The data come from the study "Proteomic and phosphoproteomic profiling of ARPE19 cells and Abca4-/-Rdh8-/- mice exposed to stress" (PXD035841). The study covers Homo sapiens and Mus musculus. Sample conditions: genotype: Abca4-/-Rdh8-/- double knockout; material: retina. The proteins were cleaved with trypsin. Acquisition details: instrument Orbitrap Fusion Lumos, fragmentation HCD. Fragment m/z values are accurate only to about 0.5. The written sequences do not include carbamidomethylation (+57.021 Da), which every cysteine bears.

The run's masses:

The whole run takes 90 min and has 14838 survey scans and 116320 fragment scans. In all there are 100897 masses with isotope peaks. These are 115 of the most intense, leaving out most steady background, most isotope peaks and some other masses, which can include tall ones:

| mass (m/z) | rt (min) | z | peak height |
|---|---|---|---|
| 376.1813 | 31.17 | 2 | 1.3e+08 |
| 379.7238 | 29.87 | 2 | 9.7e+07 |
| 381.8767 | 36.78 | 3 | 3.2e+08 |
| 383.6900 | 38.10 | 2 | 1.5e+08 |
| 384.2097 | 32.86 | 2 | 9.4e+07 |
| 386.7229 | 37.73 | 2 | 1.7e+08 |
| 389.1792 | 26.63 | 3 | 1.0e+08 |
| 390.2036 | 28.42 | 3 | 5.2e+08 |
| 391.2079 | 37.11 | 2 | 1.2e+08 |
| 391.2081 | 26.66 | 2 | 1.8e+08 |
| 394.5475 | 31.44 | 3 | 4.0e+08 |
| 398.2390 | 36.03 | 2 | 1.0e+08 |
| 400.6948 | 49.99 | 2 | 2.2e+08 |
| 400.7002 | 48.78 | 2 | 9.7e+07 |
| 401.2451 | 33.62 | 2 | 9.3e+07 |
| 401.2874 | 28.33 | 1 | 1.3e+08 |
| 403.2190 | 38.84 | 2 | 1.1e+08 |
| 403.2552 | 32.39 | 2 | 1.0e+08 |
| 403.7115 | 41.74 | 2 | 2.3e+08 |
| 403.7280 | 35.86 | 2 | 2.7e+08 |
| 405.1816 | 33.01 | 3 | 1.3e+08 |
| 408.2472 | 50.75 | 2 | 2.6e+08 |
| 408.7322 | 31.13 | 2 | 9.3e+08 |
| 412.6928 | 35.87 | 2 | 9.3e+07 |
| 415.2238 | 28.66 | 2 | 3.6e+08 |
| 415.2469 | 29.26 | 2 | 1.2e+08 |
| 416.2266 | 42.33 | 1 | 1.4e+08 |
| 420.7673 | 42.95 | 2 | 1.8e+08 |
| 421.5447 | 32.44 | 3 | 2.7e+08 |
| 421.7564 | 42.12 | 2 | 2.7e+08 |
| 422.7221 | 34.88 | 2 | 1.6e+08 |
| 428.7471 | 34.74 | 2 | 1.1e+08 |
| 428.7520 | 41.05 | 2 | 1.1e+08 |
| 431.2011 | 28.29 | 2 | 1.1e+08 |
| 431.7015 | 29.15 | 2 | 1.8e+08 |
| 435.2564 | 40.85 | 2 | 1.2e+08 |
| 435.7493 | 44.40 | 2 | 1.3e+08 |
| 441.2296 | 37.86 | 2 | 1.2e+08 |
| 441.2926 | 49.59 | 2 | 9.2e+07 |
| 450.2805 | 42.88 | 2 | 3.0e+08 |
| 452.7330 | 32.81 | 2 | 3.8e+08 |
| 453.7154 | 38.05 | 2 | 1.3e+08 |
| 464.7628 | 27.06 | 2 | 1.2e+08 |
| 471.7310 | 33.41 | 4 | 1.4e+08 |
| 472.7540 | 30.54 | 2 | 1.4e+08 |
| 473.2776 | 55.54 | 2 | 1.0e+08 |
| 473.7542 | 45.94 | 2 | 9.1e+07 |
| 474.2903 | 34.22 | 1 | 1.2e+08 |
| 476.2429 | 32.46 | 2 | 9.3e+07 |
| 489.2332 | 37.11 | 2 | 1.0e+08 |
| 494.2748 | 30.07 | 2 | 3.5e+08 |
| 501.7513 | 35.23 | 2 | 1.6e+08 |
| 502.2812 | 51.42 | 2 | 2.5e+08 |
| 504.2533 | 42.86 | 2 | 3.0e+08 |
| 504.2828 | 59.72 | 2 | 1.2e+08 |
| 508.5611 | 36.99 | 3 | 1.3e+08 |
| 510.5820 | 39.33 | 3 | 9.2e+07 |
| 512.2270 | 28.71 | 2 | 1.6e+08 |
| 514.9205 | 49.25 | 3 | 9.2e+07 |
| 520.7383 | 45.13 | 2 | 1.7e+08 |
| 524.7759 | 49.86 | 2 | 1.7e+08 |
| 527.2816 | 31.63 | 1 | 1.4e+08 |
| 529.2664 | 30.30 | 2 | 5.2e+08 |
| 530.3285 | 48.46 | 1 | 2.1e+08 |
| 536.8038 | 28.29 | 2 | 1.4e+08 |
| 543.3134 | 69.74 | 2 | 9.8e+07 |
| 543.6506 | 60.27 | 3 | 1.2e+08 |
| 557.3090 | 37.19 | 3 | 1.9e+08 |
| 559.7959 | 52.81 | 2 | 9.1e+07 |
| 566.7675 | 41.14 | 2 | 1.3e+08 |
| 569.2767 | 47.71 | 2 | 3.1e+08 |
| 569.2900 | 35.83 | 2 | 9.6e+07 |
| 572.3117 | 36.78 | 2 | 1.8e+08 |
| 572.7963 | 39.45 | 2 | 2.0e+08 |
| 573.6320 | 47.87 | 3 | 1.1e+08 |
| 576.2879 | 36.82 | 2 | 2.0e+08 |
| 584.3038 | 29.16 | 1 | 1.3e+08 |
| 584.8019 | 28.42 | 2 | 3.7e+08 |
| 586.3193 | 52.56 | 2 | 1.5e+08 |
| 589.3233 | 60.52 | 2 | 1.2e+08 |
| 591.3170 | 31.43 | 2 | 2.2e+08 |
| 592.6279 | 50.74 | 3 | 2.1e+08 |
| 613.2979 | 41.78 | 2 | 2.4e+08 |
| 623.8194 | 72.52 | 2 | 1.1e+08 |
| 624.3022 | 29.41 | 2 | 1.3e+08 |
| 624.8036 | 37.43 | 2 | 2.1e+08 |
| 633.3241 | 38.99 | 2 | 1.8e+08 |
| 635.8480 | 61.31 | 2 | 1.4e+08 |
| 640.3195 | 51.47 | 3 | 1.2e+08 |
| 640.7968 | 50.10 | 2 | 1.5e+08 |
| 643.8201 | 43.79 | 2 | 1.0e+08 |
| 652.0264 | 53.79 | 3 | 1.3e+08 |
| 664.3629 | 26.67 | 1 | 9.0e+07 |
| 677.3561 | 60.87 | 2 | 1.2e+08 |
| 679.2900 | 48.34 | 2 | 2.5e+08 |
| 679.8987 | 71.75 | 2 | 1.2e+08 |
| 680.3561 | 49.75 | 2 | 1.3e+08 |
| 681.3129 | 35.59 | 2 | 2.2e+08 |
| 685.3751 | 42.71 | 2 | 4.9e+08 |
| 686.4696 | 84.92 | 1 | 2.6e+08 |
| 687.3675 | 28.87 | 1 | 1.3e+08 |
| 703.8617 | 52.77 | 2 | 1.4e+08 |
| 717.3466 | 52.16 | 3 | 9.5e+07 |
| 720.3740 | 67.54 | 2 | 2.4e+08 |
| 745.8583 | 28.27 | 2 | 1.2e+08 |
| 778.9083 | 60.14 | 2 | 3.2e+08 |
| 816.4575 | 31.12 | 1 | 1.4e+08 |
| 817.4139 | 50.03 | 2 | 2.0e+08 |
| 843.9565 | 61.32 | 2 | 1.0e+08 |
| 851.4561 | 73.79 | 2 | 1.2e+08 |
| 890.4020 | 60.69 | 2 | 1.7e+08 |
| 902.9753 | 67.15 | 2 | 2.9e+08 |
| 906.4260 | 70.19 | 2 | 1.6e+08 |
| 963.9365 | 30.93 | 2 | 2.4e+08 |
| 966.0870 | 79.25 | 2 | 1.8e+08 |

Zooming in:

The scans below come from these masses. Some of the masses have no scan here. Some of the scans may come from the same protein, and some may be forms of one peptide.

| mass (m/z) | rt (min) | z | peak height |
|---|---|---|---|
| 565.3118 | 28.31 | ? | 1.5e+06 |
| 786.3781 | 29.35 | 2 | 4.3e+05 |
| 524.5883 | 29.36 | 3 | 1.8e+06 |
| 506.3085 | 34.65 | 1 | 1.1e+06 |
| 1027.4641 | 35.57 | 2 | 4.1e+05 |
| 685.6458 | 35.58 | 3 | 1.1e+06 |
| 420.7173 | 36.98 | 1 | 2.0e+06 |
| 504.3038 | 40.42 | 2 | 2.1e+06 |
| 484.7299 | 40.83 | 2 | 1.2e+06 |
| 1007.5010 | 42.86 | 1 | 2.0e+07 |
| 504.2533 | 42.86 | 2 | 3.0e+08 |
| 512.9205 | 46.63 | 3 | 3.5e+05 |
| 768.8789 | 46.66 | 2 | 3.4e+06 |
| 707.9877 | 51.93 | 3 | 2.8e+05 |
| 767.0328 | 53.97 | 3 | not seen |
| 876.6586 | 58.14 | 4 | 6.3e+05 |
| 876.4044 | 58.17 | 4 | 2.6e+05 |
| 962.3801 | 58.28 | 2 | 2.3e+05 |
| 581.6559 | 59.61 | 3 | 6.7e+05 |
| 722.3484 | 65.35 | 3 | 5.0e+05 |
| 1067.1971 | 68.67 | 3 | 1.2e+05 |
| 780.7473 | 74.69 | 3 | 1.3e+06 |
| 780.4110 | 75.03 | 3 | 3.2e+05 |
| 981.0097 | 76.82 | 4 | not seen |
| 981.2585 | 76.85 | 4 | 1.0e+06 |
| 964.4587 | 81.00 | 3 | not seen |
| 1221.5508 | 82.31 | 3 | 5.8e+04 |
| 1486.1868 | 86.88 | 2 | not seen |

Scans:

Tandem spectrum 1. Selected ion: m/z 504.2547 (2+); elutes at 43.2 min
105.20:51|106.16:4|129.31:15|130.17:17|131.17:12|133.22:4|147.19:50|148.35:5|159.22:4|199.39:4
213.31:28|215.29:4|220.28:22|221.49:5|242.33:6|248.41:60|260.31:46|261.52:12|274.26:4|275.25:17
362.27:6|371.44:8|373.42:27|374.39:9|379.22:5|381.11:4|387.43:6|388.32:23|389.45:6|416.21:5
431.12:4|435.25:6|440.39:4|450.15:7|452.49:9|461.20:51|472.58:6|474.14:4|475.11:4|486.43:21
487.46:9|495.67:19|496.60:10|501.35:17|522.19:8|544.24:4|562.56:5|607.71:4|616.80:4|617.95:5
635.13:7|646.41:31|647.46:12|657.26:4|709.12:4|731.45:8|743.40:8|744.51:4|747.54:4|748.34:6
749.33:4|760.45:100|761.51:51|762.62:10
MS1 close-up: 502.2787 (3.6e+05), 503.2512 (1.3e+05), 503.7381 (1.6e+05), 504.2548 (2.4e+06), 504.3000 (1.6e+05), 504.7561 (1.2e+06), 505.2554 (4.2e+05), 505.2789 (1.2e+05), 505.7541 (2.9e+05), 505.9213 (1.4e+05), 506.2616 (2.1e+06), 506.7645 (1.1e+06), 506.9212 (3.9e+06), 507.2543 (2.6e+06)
Suggested sequence: SCNCLLLK
Est. probability: 99%
Matched peaks:
760.45 y6
461.20 y7++
761.51 y6 M+1
147.19 y1
260.31 y2
646.41 y5
373.42 y3
220.28 a2
486.43 y4
130.17 y1-NH3
647.46 y5 M+1
374.39 y3 M+1
487.46 y4 M+1
522.19 b4
731.45 b6-NH3
748.34 b6
362.27 b3
242.33 y2-H2O
749.33 b6 M+1

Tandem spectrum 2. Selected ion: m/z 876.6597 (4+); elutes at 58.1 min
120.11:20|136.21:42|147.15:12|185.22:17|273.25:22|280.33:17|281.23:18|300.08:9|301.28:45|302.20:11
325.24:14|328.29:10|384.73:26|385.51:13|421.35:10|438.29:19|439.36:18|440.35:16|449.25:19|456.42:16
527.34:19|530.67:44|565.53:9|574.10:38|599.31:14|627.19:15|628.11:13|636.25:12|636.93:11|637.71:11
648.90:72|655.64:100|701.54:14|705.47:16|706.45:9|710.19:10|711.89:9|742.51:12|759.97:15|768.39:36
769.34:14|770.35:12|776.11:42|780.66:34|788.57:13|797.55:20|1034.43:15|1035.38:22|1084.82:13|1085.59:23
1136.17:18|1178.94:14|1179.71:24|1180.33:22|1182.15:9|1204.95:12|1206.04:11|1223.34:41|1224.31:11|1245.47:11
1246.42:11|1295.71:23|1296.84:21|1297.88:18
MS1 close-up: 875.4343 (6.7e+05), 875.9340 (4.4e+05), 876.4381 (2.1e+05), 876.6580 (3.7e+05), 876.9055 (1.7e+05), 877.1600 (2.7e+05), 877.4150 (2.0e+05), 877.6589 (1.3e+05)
Suggested sequence: HYPEAGIQYSSTTTGDGRPLDIEFSGSCSLEK as its M+1 isotope
Est. probability: 65%
Alternatives: HYPEAGIQ(deam)YSSTTTGDGRPLDIEFSGSCSLEK (confidence 25%)
Matched peaks for the leading candidate:
655.64 b6
301.28 b2
530.67 b9++
136.21 imm(Y)
574.10 b10++
768.39 b7
780.66 y7
384.73 b7++
273.25 a2
797.55 b15++
120.11 imm(F)
527.34 b4
599.31 y16+++
769.34 b7 M+1
147.15 y1
636.25 y5
1245.47 b23++
328.29 b6++
300.08 b5++

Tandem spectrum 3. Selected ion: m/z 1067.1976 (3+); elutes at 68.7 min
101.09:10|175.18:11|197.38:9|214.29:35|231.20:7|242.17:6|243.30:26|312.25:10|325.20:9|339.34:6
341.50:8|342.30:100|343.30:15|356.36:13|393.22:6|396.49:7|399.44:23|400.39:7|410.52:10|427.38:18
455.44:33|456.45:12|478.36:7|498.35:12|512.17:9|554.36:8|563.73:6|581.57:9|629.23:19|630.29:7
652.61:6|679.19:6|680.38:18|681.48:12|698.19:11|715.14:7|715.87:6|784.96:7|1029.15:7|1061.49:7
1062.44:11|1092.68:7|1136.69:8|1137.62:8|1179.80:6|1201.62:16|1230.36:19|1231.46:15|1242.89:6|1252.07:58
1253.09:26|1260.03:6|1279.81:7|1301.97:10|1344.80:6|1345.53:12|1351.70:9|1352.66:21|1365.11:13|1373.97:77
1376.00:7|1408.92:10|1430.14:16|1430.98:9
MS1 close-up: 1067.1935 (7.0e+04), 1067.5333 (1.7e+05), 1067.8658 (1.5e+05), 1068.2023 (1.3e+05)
Suggested sequence: VNQIGSVTESIQACK(carb)LAQSNGWGVMVSHR
Est. probability: 40%
Alternatives: VNQIGSVTESLQACK(carb)LAQSNGWGVMVSHR (confidence 40%)
Matched peaks for the leading candidate:
342.30 b3
1252.07 y22++
214.29 b2
455.44 b4
399.44 y3
629.23 y5 or b12++
427.38 a4
680.38 b7-H2O
1430.14 y26++
456.45 b4 M+1
498.35 y4
175.18 y1
312.25 y2
1351.70 b25++
512.17 b5
325.20 b3-NH3
1136.69 y20++
1061.49 prec-H2O+++
715.14 y13++
400.39 y3 M+1
1344.80 y24++
393.22 y7++
1242.89 y22-H2O++

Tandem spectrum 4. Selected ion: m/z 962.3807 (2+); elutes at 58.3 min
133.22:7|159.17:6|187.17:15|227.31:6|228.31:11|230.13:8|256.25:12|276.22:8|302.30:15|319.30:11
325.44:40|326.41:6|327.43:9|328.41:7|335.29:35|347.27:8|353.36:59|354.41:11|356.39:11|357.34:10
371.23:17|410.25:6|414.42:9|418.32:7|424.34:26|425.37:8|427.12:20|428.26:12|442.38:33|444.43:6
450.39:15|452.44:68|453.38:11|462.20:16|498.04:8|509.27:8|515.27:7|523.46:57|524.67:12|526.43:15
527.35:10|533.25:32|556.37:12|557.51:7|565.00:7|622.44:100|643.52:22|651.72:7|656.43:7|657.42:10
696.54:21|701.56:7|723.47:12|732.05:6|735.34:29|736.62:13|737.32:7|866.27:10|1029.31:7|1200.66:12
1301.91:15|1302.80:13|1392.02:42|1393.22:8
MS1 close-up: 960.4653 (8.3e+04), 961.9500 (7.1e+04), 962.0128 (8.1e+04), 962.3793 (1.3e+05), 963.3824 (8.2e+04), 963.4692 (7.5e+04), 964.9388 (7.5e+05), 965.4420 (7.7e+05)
Suggested sequence: DADCAPEEAVMIGDDCR
Est. probability: 99%
Matched peaks:
622.44 y5
1392.02 y12
335.29 y2
533.25 b5
735.34 y6
696.54 y12++
462.20 b4
450.39 y3
187.17 b2
302.30 b3
866.27 y7
515.27 b5-H2O
159.17 a2
444.43 b4-H2O
732.05 y13++

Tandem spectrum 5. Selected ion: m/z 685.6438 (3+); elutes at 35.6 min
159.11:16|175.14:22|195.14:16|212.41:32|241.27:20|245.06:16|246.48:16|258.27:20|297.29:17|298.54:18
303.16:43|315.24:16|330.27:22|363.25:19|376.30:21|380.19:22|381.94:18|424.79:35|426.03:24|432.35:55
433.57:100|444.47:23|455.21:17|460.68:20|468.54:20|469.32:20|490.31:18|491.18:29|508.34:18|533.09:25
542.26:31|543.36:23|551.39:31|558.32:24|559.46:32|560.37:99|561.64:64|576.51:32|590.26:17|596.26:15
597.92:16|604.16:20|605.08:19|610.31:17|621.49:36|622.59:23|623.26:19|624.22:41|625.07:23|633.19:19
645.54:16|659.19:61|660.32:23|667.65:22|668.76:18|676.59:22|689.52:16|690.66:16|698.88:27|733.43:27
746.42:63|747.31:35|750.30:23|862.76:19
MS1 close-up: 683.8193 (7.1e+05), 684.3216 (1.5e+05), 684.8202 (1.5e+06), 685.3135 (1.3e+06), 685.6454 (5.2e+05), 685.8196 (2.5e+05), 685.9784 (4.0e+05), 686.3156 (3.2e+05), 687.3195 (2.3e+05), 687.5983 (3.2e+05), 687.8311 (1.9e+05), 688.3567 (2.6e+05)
Suggested sequence: QHNQLEDAQEDSVQEGAR as its M+1 isotope
Est. probability: 85%
Matched peaks:
433.57 b7++
560.37 y5
746.42 y7
659.19 y6
432.35 y4
303.16 y3
621.49 b5
747.31 y7 M+1
533.09 b9++
660.32 y6 M+1
750.30 b6
380.19 b3
175.14 y1
490.31 b4-H2O
508.34 b4

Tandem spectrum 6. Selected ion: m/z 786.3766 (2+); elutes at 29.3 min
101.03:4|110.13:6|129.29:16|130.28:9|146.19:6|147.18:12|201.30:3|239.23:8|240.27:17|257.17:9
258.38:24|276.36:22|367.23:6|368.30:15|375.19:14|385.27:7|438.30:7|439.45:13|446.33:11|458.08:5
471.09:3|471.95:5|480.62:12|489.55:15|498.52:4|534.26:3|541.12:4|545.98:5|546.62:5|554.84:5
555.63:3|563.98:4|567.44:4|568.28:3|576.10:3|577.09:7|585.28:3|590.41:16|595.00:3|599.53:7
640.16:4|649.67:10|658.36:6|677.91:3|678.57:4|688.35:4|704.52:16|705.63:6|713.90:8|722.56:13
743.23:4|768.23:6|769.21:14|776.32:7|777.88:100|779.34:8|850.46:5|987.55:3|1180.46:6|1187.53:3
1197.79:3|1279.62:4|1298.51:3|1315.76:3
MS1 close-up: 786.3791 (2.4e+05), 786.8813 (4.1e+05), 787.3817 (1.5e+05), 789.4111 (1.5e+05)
Suggested sequence: QQQAEHATTMAVEK
Est. probability: 99%
Matched peaks:
276.36 y2
240.27 b2-NH3
704.52 b6-H2O or b13-H2O++
129.29 y1-H2O
368.30 b3-NH3
375.19 y3
439.45 b4-NH3 or b8-NH3++
722.56 b6 or y13++
147.18 y1
446.33 y4
257.17 b2
239.23 b2-H2O
779.34 y7
438.30 b4-H2O
776.32 b7-NH3
385.27 b3
367.23 b3-H2O
1180.46 b11-NH3
658.36 y12++
110.13 imm(H)
850.46 y8
1279.62 b12-NH3
678.57 y6
101.03 a1
567.44 b5-H2O
987.55 y9
1187.53 y11
1315.76 y12
585.28 b5

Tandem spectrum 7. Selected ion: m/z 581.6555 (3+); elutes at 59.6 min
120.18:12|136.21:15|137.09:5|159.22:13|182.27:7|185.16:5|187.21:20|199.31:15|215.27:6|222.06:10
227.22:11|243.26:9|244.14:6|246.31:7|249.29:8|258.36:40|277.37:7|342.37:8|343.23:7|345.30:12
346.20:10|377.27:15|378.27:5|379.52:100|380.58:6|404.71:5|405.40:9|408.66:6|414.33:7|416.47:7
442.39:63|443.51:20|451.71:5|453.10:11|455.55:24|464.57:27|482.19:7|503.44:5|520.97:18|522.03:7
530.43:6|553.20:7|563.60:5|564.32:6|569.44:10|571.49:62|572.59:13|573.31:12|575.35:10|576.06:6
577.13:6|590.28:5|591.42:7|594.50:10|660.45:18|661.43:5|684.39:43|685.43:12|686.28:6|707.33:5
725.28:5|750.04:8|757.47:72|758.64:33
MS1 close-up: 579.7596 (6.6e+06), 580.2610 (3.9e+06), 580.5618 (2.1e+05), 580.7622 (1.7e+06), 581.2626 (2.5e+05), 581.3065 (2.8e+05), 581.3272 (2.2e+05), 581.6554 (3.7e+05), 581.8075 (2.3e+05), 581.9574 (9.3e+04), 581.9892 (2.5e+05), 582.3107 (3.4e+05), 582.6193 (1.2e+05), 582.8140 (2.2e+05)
Suggested sequence: ICVLDVDLQGVRNIK as its M+1 isotope
Est. probability: 25%
Alternatives: IHYLDTTTLIEPVAR as its M+1 isotope (confidence 15%)
Matched peaks for the leading candidate:
571.49 y10++
464.57 y8++ or b8++
345.30 a3
573.31 a5
575.35 prec-H2O+++
243.26 y2-NH3
530.43 y4

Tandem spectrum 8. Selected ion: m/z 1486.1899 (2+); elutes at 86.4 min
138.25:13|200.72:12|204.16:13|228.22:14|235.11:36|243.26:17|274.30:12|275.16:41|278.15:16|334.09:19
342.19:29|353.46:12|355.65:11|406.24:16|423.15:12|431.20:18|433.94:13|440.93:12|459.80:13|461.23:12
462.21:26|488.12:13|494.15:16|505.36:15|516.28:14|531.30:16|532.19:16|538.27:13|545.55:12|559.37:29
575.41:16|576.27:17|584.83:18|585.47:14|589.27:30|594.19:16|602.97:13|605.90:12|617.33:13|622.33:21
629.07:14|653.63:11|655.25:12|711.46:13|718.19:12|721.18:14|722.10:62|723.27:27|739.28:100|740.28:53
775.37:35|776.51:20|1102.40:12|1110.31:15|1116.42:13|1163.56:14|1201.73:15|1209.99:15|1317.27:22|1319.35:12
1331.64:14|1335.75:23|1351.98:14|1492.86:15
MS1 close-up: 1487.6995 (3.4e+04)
Suggested sequence: SFVQNYPVVSIEDPFDQDDWGAWQK as its M+1 isotope
Est. probability: 90%
Matched peaks:
739.28 b6
740.28 b6 M+1
275.16 y2
235.11 b2
775.37 y6
589.27 y5
462.21 b4
776.51 y6 M+1
334.09 b3
576.27 b5
532.19 y4
1116.42 y9-NH3 or y19++
461.23 y3
1319.35 y22++

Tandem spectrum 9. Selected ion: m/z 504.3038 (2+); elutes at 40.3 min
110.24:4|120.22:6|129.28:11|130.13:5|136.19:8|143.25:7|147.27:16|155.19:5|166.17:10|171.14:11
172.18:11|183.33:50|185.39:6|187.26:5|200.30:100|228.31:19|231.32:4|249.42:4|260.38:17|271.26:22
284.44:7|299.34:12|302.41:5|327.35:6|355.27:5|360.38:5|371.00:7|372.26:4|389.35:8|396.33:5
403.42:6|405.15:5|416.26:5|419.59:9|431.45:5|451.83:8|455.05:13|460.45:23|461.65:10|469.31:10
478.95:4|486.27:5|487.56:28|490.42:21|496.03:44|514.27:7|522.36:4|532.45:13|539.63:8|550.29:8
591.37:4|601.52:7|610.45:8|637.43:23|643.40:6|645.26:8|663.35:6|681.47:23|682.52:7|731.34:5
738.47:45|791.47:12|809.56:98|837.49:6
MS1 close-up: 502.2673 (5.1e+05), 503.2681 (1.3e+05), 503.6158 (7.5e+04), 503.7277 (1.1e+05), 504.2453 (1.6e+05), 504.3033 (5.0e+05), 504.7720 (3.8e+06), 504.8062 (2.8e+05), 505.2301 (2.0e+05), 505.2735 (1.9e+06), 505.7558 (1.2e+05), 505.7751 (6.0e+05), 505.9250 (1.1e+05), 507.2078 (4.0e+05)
Suggested sequence: no confident match

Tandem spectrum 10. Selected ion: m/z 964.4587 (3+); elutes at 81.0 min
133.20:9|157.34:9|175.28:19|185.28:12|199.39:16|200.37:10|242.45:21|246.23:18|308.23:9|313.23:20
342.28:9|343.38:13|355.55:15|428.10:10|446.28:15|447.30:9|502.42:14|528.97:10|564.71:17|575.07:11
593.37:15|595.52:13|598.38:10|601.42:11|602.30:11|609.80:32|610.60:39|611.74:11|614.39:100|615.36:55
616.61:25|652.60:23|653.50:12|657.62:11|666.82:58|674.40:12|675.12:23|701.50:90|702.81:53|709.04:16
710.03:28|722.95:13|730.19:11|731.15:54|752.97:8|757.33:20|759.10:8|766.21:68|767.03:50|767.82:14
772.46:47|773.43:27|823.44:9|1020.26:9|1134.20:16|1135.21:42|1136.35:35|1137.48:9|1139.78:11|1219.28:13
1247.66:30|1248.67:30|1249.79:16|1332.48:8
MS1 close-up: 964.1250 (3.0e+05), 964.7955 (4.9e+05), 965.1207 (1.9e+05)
Suggested sequence: LDNLHSCFCALQALIDSCASPASLAR as its M+1 isotope
Est. probability: 20%
Alternatives: LDN(deam)LHSCFCALQALIDSCASPASLAR (confidence 15%); LDNLHSCFCALQ(deam)ALIDSCASPASLAR (confidence 10%)
Matched peaks for the leading candidate:
614.39 y6
701.50 y7
766.21 b13++
772.46 y8
609.80 b10++
1247.66 y12
1248.67 y12 M+1
773.43 y8 M+1
175.28 y1
246.23 y2
593.37 b5
446.28 y4
823.44 b7-NH3
342.28 y3-NH3

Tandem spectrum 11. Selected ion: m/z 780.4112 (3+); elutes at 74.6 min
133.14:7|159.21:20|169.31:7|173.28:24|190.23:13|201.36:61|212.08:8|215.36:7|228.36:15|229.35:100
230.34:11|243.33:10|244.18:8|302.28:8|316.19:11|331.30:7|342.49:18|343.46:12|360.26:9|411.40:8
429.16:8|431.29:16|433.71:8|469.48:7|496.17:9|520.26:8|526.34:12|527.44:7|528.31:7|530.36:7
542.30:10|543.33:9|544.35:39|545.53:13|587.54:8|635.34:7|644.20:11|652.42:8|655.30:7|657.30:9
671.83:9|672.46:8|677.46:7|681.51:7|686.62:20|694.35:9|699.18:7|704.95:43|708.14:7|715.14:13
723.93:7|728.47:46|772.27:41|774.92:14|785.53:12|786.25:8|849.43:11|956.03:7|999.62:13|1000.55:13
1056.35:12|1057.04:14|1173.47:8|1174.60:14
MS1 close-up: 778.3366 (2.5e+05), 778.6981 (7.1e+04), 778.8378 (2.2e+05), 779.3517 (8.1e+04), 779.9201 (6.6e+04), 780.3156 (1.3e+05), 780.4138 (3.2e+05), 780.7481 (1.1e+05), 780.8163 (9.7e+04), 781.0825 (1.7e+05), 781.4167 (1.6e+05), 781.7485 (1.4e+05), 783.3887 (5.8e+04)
Suggested sequence: VELSDVQNPAISITDNVLHFK
Est. probability: 90%
Matched peaks:
229.35 b2
201.36 a2
544.35 y4 or b5
431.29 y3
999.62 y18++
1056.35 y19++
526.34 b5-H2O or y4-H2O
644.20 y11++
411.40 b4-H2O
587.54 y10++
956.03 y17++

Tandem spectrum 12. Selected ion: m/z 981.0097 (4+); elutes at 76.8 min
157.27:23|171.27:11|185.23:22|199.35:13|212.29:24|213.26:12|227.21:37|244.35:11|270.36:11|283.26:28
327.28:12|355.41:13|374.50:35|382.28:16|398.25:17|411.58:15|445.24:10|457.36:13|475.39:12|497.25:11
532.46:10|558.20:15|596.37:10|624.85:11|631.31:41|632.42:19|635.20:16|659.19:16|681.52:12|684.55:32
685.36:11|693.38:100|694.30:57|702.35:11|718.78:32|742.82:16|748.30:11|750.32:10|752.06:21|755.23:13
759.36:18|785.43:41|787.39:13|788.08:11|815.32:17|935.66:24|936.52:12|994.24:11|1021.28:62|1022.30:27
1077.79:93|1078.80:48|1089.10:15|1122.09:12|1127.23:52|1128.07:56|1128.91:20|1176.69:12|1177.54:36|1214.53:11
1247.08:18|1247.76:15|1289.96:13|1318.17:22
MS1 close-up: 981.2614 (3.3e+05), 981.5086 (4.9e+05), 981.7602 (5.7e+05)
Suggested sequence: ALPEFTGVQTQDPNAVVIGLAPEHFHYQLLNQAFR
Est. probability: 90%
Matched peaks:
1077.79 y18++
1021.28 y17++
1127.23 y19++
718.78 y18+++ or y11++
157.27 a2 or y1-H2O
185.23 b2
1318.17 y23++
752.06 y19+++
815.32 b8
635.20 y5
659.19 b6
558.20 b5
787.39 y12++ or a8
1122.09 y30+++
1176.69 y20++
748.30 y6

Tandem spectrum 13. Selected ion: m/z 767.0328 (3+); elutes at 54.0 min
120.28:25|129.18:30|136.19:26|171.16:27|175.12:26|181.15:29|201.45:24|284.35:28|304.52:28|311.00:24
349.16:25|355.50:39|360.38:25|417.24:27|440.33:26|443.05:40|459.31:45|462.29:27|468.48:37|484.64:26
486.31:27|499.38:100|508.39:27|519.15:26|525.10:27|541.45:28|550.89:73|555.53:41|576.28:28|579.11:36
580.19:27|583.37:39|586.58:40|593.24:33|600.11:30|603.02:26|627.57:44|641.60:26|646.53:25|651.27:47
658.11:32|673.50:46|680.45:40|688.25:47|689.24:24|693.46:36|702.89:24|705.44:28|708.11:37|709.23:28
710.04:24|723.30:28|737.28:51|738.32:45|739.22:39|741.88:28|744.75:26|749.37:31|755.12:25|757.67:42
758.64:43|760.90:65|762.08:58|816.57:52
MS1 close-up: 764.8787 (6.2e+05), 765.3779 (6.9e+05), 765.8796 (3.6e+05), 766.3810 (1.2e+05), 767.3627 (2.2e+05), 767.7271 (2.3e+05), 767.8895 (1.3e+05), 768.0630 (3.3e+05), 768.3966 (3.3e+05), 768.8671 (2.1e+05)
Suggested sequence: SSPTTSVPAVSSPPMGNQSGQSVP
Est. probability: 60%
Matched peaks:
816.57 y8
600.11 b13++
175.12 b2

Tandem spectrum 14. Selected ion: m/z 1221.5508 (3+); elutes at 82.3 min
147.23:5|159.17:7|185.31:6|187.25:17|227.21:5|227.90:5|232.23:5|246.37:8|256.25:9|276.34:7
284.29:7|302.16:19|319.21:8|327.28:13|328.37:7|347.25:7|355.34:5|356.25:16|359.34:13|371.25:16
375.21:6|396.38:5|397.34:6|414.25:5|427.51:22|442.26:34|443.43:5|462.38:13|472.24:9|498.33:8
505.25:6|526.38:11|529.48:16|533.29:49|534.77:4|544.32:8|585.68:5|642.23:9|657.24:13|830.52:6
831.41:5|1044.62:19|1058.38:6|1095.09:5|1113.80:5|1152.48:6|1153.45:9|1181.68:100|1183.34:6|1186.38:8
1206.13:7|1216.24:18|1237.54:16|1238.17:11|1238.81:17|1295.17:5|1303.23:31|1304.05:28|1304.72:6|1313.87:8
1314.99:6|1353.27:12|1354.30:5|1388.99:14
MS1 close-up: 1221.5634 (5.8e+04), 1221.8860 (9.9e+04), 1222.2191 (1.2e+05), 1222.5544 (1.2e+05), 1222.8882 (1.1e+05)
Compared with scan 4, this peptide measures about 1738.88 Da heavier. Shared peaks include that scan's b2, b3 and b5.
Suggested sequence: DADCAPEEAVMIGDDCRDDVDGAQNIGMLGILVK
Est. probability: 99%
Matched peaks:
533.29 b5
1303.23 y24++
1044.62 y29+++
302.16 b3
187.25 b2
1238.81 y12-H2O
1237.54 y23++
529.48 y5
359.34 y3
246.37 y2
1313.87 y13
159.17 a2
830.52 y8
505.25 a5
1314.99 y13 M+1
1058.38 b10
1095.09 y20++
147.23 y1

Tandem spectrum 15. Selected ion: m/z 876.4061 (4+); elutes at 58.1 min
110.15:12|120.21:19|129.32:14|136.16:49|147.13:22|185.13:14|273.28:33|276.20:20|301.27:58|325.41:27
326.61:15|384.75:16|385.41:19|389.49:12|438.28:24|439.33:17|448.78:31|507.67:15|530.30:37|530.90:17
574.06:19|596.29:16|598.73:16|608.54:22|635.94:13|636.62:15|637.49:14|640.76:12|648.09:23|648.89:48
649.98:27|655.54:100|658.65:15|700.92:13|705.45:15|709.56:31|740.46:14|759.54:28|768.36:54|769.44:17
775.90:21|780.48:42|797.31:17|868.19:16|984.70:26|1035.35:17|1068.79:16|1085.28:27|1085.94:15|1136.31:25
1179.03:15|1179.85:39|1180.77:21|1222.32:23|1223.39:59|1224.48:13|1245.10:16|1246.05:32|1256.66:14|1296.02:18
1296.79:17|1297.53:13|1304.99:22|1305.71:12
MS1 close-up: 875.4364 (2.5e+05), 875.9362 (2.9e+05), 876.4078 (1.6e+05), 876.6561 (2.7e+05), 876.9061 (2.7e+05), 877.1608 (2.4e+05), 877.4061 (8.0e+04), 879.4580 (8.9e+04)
Suggested sequence: HYPEAGIQYSSTTTGDGRPLDIEFSGSCSLEK
Est. probability: 99%
Matched peaks:
655.54 b6
301.27 b2
768.36 b7
136.16 imm(Y)
780.48 y7
530.30 b9++
273.28 a2
448.78 b8++
1085.28 y20++
147.13 y1
276.20 y2
574.06 b10++
120.21 imm(F)
769.44 b7 M+1
1245.10 b23++
384.75 b7++
1179.03 y22++
636.62 y5
705.45 y6-H2O
740.46 a7
1256.66 y11
389.49 y3
110.15 imm(H)

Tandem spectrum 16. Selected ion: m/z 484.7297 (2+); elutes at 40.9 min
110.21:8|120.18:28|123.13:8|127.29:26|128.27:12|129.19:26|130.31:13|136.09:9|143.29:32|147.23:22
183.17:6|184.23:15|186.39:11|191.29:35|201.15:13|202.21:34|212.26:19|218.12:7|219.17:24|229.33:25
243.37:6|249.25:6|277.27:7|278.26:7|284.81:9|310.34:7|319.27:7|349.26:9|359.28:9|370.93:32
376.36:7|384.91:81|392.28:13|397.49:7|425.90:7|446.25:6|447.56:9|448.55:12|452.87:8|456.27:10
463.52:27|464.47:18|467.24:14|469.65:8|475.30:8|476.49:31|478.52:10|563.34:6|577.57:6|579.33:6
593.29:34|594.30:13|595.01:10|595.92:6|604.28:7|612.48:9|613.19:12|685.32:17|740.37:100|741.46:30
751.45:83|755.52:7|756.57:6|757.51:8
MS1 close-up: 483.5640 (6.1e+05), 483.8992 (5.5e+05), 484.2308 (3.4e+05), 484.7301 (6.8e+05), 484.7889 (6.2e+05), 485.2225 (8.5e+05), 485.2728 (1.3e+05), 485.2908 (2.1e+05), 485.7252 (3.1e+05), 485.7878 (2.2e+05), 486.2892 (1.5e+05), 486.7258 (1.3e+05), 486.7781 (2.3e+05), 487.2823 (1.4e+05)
Suggested sequence: GK(carb)FEDMAK
Est. probability: 90%
Matched peaks:
740.37 y6
751.45 b6
593.29 y5
370.93 y6++
741.46 y6 M+1
120.18 imm(F)
129.19 y1-H2O
229.33 b2
147.23 y1
212.26 b2-NH3
201.15 a2 or y2-NH3
594.30 y5 M+1
349.26 y3
359.28 b3-NH3
376.36 b3
218.12 y2
446.25 y4-H2O

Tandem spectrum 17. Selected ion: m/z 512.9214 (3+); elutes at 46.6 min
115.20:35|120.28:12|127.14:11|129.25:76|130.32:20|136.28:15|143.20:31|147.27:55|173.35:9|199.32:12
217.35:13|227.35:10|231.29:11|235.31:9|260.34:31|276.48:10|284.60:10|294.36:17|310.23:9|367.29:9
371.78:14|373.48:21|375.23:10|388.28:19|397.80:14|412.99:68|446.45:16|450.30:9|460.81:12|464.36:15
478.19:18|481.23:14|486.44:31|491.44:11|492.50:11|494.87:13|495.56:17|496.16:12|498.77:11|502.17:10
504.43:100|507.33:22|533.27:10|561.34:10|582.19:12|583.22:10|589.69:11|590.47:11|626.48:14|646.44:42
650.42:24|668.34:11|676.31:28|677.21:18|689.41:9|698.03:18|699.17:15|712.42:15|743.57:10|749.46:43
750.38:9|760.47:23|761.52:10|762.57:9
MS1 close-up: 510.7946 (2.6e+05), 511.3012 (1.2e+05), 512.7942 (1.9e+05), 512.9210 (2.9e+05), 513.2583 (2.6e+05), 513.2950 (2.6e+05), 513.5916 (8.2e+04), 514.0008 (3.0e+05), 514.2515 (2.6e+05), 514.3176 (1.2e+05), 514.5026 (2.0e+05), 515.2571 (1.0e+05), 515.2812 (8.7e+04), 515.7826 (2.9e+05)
Compared with scan 1, this peptide measures about 529.25 Da heavier. Shared peaks include scan 1's y1, y2, y3, y4, y5, y6 and y7++.
Suggested sequence: AASEK(carb)SCNCLLLK
Est. probability: 90%
Matched peaks:
504.43 y8++
129.25 y1-H2O
147.27 y1
646.44 y5
115.20 a2
486.44 y4
260.34 y2
143.20 b2
760.47 y6
507.33 prec-H2O+++
373.48 y3
698.03 y11++
446.45 b8++
460.81 y7++
761.52 y6 M+1

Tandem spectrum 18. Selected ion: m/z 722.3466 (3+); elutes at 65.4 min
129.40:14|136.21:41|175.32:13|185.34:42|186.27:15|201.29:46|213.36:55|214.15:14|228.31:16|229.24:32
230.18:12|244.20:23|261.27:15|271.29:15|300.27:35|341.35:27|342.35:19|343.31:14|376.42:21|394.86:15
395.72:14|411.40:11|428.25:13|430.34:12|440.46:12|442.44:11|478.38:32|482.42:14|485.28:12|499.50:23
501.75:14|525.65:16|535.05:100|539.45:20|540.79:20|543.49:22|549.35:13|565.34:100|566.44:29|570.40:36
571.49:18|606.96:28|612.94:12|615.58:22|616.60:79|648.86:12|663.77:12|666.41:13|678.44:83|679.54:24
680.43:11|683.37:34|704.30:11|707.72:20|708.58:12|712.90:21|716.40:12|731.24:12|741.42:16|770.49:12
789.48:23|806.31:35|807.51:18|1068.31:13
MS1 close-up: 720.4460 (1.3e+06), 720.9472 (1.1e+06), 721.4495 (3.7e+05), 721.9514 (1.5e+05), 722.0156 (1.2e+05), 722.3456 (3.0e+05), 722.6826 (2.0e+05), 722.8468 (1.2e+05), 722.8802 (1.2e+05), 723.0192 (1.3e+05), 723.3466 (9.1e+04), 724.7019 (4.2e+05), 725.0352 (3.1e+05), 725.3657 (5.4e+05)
Suggested sequence: DLAQAALSDTESGVQLSSSER as its M+1 isotope
Est. probability: 55%
Alternatives: DLAQAALSDTESGVQ(deam)LSSSER (confidence 25%)
Matched peaks for the leading candidate:
565.34 y5
678.44 y6
201.29 a2
570.40 b6
300.27 b3
806.31 y7
683.37 b7
478.38 y4
229.24 b2
566.44 y5 M+1
679.54 y6 M+1
499.50 b5
807.51 y7 M+1
571.49 b6 M+1
741.42 y14++
525.65 y10++
549.35 b11-H2O++
175.32 y1
428.25 b4
666.41 b7-NH3
770.49 b8
716.40 prec-H2O+++

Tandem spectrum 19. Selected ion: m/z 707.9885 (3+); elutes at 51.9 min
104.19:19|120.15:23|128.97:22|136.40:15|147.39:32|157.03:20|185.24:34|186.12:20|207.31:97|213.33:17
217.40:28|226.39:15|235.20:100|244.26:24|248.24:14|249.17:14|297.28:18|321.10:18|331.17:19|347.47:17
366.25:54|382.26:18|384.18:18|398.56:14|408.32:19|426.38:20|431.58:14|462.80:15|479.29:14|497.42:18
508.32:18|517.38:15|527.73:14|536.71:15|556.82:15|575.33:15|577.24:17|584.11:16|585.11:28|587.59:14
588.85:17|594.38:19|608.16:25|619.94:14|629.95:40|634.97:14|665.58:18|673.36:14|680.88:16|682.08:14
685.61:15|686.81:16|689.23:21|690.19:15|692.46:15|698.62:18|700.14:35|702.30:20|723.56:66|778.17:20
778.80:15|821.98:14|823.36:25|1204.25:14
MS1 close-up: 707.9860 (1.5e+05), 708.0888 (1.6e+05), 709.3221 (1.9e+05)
Suggested sequence: SFMISADMAHAVHPNYSDK as its M+1 isotope
Est. probability: 90%
Matched peaks:
235.20 b2
207.31 a2
723.56 y6
366.25 b3
629.95 y17+++
700.14 b13++
147.39 y1
244.26 y2-H2O
120.15 imm(F)
104.19 imm(M)
136.40 imm(Y)
685.61 y12++
778.80 y14++
619.94 y11++
821.98 y15++
479.29 b4

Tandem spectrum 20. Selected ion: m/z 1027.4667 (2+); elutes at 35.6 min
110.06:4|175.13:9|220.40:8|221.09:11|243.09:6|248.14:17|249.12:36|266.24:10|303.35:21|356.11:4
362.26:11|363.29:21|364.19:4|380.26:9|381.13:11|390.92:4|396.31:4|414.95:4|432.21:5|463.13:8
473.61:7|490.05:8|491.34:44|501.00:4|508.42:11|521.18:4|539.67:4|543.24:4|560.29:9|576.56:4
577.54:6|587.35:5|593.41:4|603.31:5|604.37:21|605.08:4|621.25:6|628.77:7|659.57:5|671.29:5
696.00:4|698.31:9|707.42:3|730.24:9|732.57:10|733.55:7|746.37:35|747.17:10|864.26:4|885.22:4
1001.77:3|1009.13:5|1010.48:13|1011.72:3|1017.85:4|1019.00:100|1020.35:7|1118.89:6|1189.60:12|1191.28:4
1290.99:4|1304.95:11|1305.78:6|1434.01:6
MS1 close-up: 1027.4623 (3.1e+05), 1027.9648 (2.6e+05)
Suggested sequence: QHNQLEDAQEDSVQEGAR
Est. probability: 99%
Matched peaks:
491.34 b4-NH3
249.12 b2-NH3
746.37 y7
363.29 b3-NH3
303.35 y3
604.37 b5-NH3
248.14 b2-H2O
1189.60 y11
1304.95 y12
362.26 b3-H2O
508.42 b4
747.17 y7 M+1
266.24 b2
732.57 b6-H2O
380.26 b3
560.29 y5
175.13 y1
698.31 b12++
1305.78 y12 M+1
621.25 b5
659.57 y6
432.21 y4
603.31 b5-H2O
593.41 a5
110.06 imm(H)
364.19 b3-NH3 M+1
543.24 y5-NH3

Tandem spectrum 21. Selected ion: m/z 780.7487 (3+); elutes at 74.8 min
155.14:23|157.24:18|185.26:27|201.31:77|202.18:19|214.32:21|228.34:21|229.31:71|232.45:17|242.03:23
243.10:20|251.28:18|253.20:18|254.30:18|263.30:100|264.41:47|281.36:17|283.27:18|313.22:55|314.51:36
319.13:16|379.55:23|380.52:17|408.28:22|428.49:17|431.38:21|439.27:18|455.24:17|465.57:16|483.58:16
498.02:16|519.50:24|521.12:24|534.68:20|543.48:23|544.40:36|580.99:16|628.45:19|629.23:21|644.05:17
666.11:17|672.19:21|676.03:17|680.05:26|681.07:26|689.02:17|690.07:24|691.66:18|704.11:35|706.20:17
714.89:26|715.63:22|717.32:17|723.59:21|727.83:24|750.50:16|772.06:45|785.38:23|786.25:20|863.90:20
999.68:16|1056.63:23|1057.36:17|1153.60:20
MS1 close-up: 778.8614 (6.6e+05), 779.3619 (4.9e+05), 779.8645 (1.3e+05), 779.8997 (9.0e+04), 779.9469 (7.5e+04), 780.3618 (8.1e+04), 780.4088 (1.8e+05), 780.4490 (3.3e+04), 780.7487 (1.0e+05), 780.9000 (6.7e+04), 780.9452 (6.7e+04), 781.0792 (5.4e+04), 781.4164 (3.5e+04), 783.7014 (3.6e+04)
Suggested sequence: unknown

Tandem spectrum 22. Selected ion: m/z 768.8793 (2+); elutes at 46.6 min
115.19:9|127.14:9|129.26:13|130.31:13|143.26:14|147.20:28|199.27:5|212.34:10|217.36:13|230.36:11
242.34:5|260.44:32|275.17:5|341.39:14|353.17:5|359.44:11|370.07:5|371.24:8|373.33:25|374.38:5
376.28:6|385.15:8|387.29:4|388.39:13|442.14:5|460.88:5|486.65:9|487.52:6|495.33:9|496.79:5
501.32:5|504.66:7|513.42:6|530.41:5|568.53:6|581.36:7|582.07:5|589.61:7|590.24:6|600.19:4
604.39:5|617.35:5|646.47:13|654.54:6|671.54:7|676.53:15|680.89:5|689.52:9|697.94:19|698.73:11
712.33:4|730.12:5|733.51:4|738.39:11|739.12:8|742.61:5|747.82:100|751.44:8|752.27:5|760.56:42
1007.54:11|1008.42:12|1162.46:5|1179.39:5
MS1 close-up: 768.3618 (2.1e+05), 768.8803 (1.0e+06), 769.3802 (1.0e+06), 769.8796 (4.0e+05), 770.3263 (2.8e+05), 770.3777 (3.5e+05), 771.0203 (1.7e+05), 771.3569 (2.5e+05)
Same neutral mass as scan 17, in a different charge state and at about the same time. The peaks in common include scan 17's y2, y3, y4, y5, y6, y7++, y8++ and y11++.
Suggested sequence: AASEK(carb)SCNCLLLK
Est. probability: 90%
Matched peaks:
760.56 y6
260.44 y2
147.20 y1
373.33 y3
697.94 y11++
143.26 b2
341.39 b4-H2O
130.31 y1-NH3
646.47 y5
129.26 y1-H2O
230.36 b3
1007.54 y8
359.44 b4
212.34 b3-H2O
486.65 y4
115.19 a2
504.66 y8++
590.24 y9++
654.54 y10++
513.42 b5-NH3
530.41 b5
742.61 y6-H2O
617.35 b6
242.34 y2-H2O
374.38 y3 M+1
460.88 y7++
733.51 y12++

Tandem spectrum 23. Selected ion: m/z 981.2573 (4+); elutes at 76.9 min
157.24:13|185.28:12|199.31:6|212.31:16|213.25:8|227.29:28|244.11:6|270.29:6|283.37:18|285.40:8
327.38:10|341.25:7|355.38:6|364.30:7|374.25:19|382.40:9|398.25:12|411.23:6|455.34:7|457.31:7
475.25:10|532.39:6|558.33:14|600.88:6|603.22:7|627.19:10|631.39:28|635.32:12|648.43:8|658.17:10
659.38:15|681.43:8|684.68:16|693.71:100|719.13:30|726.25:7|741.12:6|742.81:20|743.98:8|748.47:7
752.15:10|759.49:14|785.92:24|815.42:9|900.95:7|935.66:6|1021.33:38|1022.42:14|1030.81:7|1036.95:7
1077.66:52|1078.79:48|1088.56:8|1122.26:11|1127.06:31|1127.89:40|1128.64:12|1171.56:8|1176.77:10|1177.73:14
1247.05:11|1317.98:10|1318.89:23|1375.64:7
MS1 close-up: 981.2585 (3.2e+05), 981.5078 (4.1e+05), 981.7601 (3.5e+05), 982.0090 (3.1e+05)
Suggested sequence: ALPEFTGVQTQDPNAVVIGLAPEHFHYQLLNQAFR as its M+1 isotope
Est. probability: 45%
Alternatives: ALPEFTGVQTQDPN(deam)AVVIGLAPEHFHYQLLNQAFR (confidence 25%); ALPEFTGVQ(deam)TQDPNAVVIGLAPEHFHYQLLNQAFR (confidence 10%); ALPEFTGVQTQ(deam)DPNAVVIGLAPEHFHYQLLNQAFR (confidence 10%)
Matched peaks for the leading candidate:
1077.66 y18++
1021.33 y17++
1127.06 y19++
719.13 y11++ or y18+++
631.39 a6
659.38 b6
558.33 b5
157.24 a2 or y1-H2O
635.32 y5
185.28 b2
1122.26 y30+++
1317.98 y23++
752.15 y19+++
1176.77 y20++
815.42 b8
1088.56 y29+++
748.47 y6
1375.64 y24++
411.23 b4

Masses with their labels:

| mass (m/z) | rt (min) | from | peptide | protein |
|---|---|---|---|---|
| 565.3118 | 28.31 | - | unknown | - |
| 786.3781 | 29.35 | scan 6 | QQQAEHATTMAVEK | Crocc |
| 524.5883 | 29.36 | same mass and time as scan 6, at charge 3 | QQQAEHATTMAVEK | Crocc |
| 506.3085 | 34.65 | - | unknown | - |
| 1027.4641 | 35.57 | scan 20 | QHNQLEDAQEDSVQEGAR | Crocc |
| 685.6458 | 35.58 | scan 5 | QHNQLEDAQEDSVQEGAR as its M+1 isotope | Crocc |
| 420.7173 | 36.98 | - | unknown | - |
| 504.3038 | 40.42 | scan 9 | unknown | - |
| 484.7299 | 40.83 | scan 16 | GK(carb)FEDMAK | Hmgb1 (or a close relative) |
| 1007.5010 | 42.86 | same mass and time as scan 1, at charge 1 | SCNCLLLK | Eno1 |
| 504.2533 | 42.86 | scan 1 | SCNCLLLK | Eno1 |
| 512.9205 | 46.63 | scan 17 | AASEK(carb)SCNCLLLK | Eno1 |
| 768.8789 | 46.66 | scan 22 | AASEK(carb)SCNCLLLK | Eno1 |
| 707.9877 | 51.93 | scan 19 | SFMISADMAHAVHPNYSDK as its M+1 isotope | Dnpep |
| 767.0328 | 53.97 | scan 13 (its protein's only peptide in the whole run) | SSPTTSVPAVSSPPMGNQSGQSVP (uncertain) | ATP2B4 (or a close relative), if the peptide is right (rests on one peptide) |
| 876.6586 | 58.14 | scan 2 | HYPEAGIQYSSTTTGDGRPLDIEFSGSCSLEK as its M+1 isotope (modification uncertain) | Ndufa10 |
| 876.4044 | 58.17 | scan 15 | HYPEAGIQYSSTTTGDGRPLDIEFSGSCSLEK | Ndufa10 |
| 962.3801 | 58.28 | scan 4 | DADCAPEEAVMIGDDCR | Hdhd2 |
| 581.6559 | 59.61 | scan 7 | ICVLDVDLQGVRNIK as its M+1 isotope (only a guess) | GUK1, if the peptide is right |
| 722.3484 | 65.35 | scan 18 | DLAQAALSDTESGVQLSSSER as its M+1 isotope (uncertain) | Crocc, if the peptide is right |
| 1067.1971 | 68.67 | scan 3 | VNQIGSVTESIQACK(carb)LAQSNGWGVMVSHR (only a guess) | Eno1 (or a close relative), if the peptide is right |
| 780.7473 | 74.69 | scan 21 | unknown | - |
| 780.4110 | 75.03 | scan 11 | VELSDVQNPAISITDNVLHFK | Hacd3 |
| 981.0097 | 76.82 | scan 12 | ALPEFTGVQTQDPNAVVIGLAPEHFHYQLLNQAFR | Hdhd2 |
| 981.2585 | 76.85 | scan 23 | ALPEFTGVQTQDPNAVVIGLAPEHFHYQLLNQAFR as its M+1 isotope (modification uncertain) | Hdhd2 |
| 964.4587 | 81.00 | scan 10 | LDNLHSCFCALQALIDSCASPASLAR as its M+1 isotope (only a guess) | Dnpep, if the peptide is right |
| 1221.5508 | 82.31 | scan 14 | DADCAPEEAVMIGDDCRDDVDGAQNIGMLGILVK | Hdhd2 |
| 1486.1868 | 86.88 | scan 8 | SFVQNYPVVSIEDPFDQDDWGAWQK as its M+1 isotope | Eno1 |

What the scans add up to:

- Scans 1, 8, 17 and 22: 3 peptides of Alpha-enolase (Eno1, P17182). These scans cover residues 282-306 and 331-343 of its 434 residues. Scan 3 may belong here too.
- Scans 4, 12, 14 and 23: 3 peptides of Haloacid dehalogenase-like hydrolase domain-containing protein 2 (Hdhd2, Q3UGR5). These scans cover residues 98-132 and 191-224 of its 259 residues.
- Scans 5, 6 and 20: 2 peptides of Rootletin (Crocc, Q8CJ40). These scans cover residues 640-657 and 774-787 of its 2009 residues. Scan 18 may belong here too.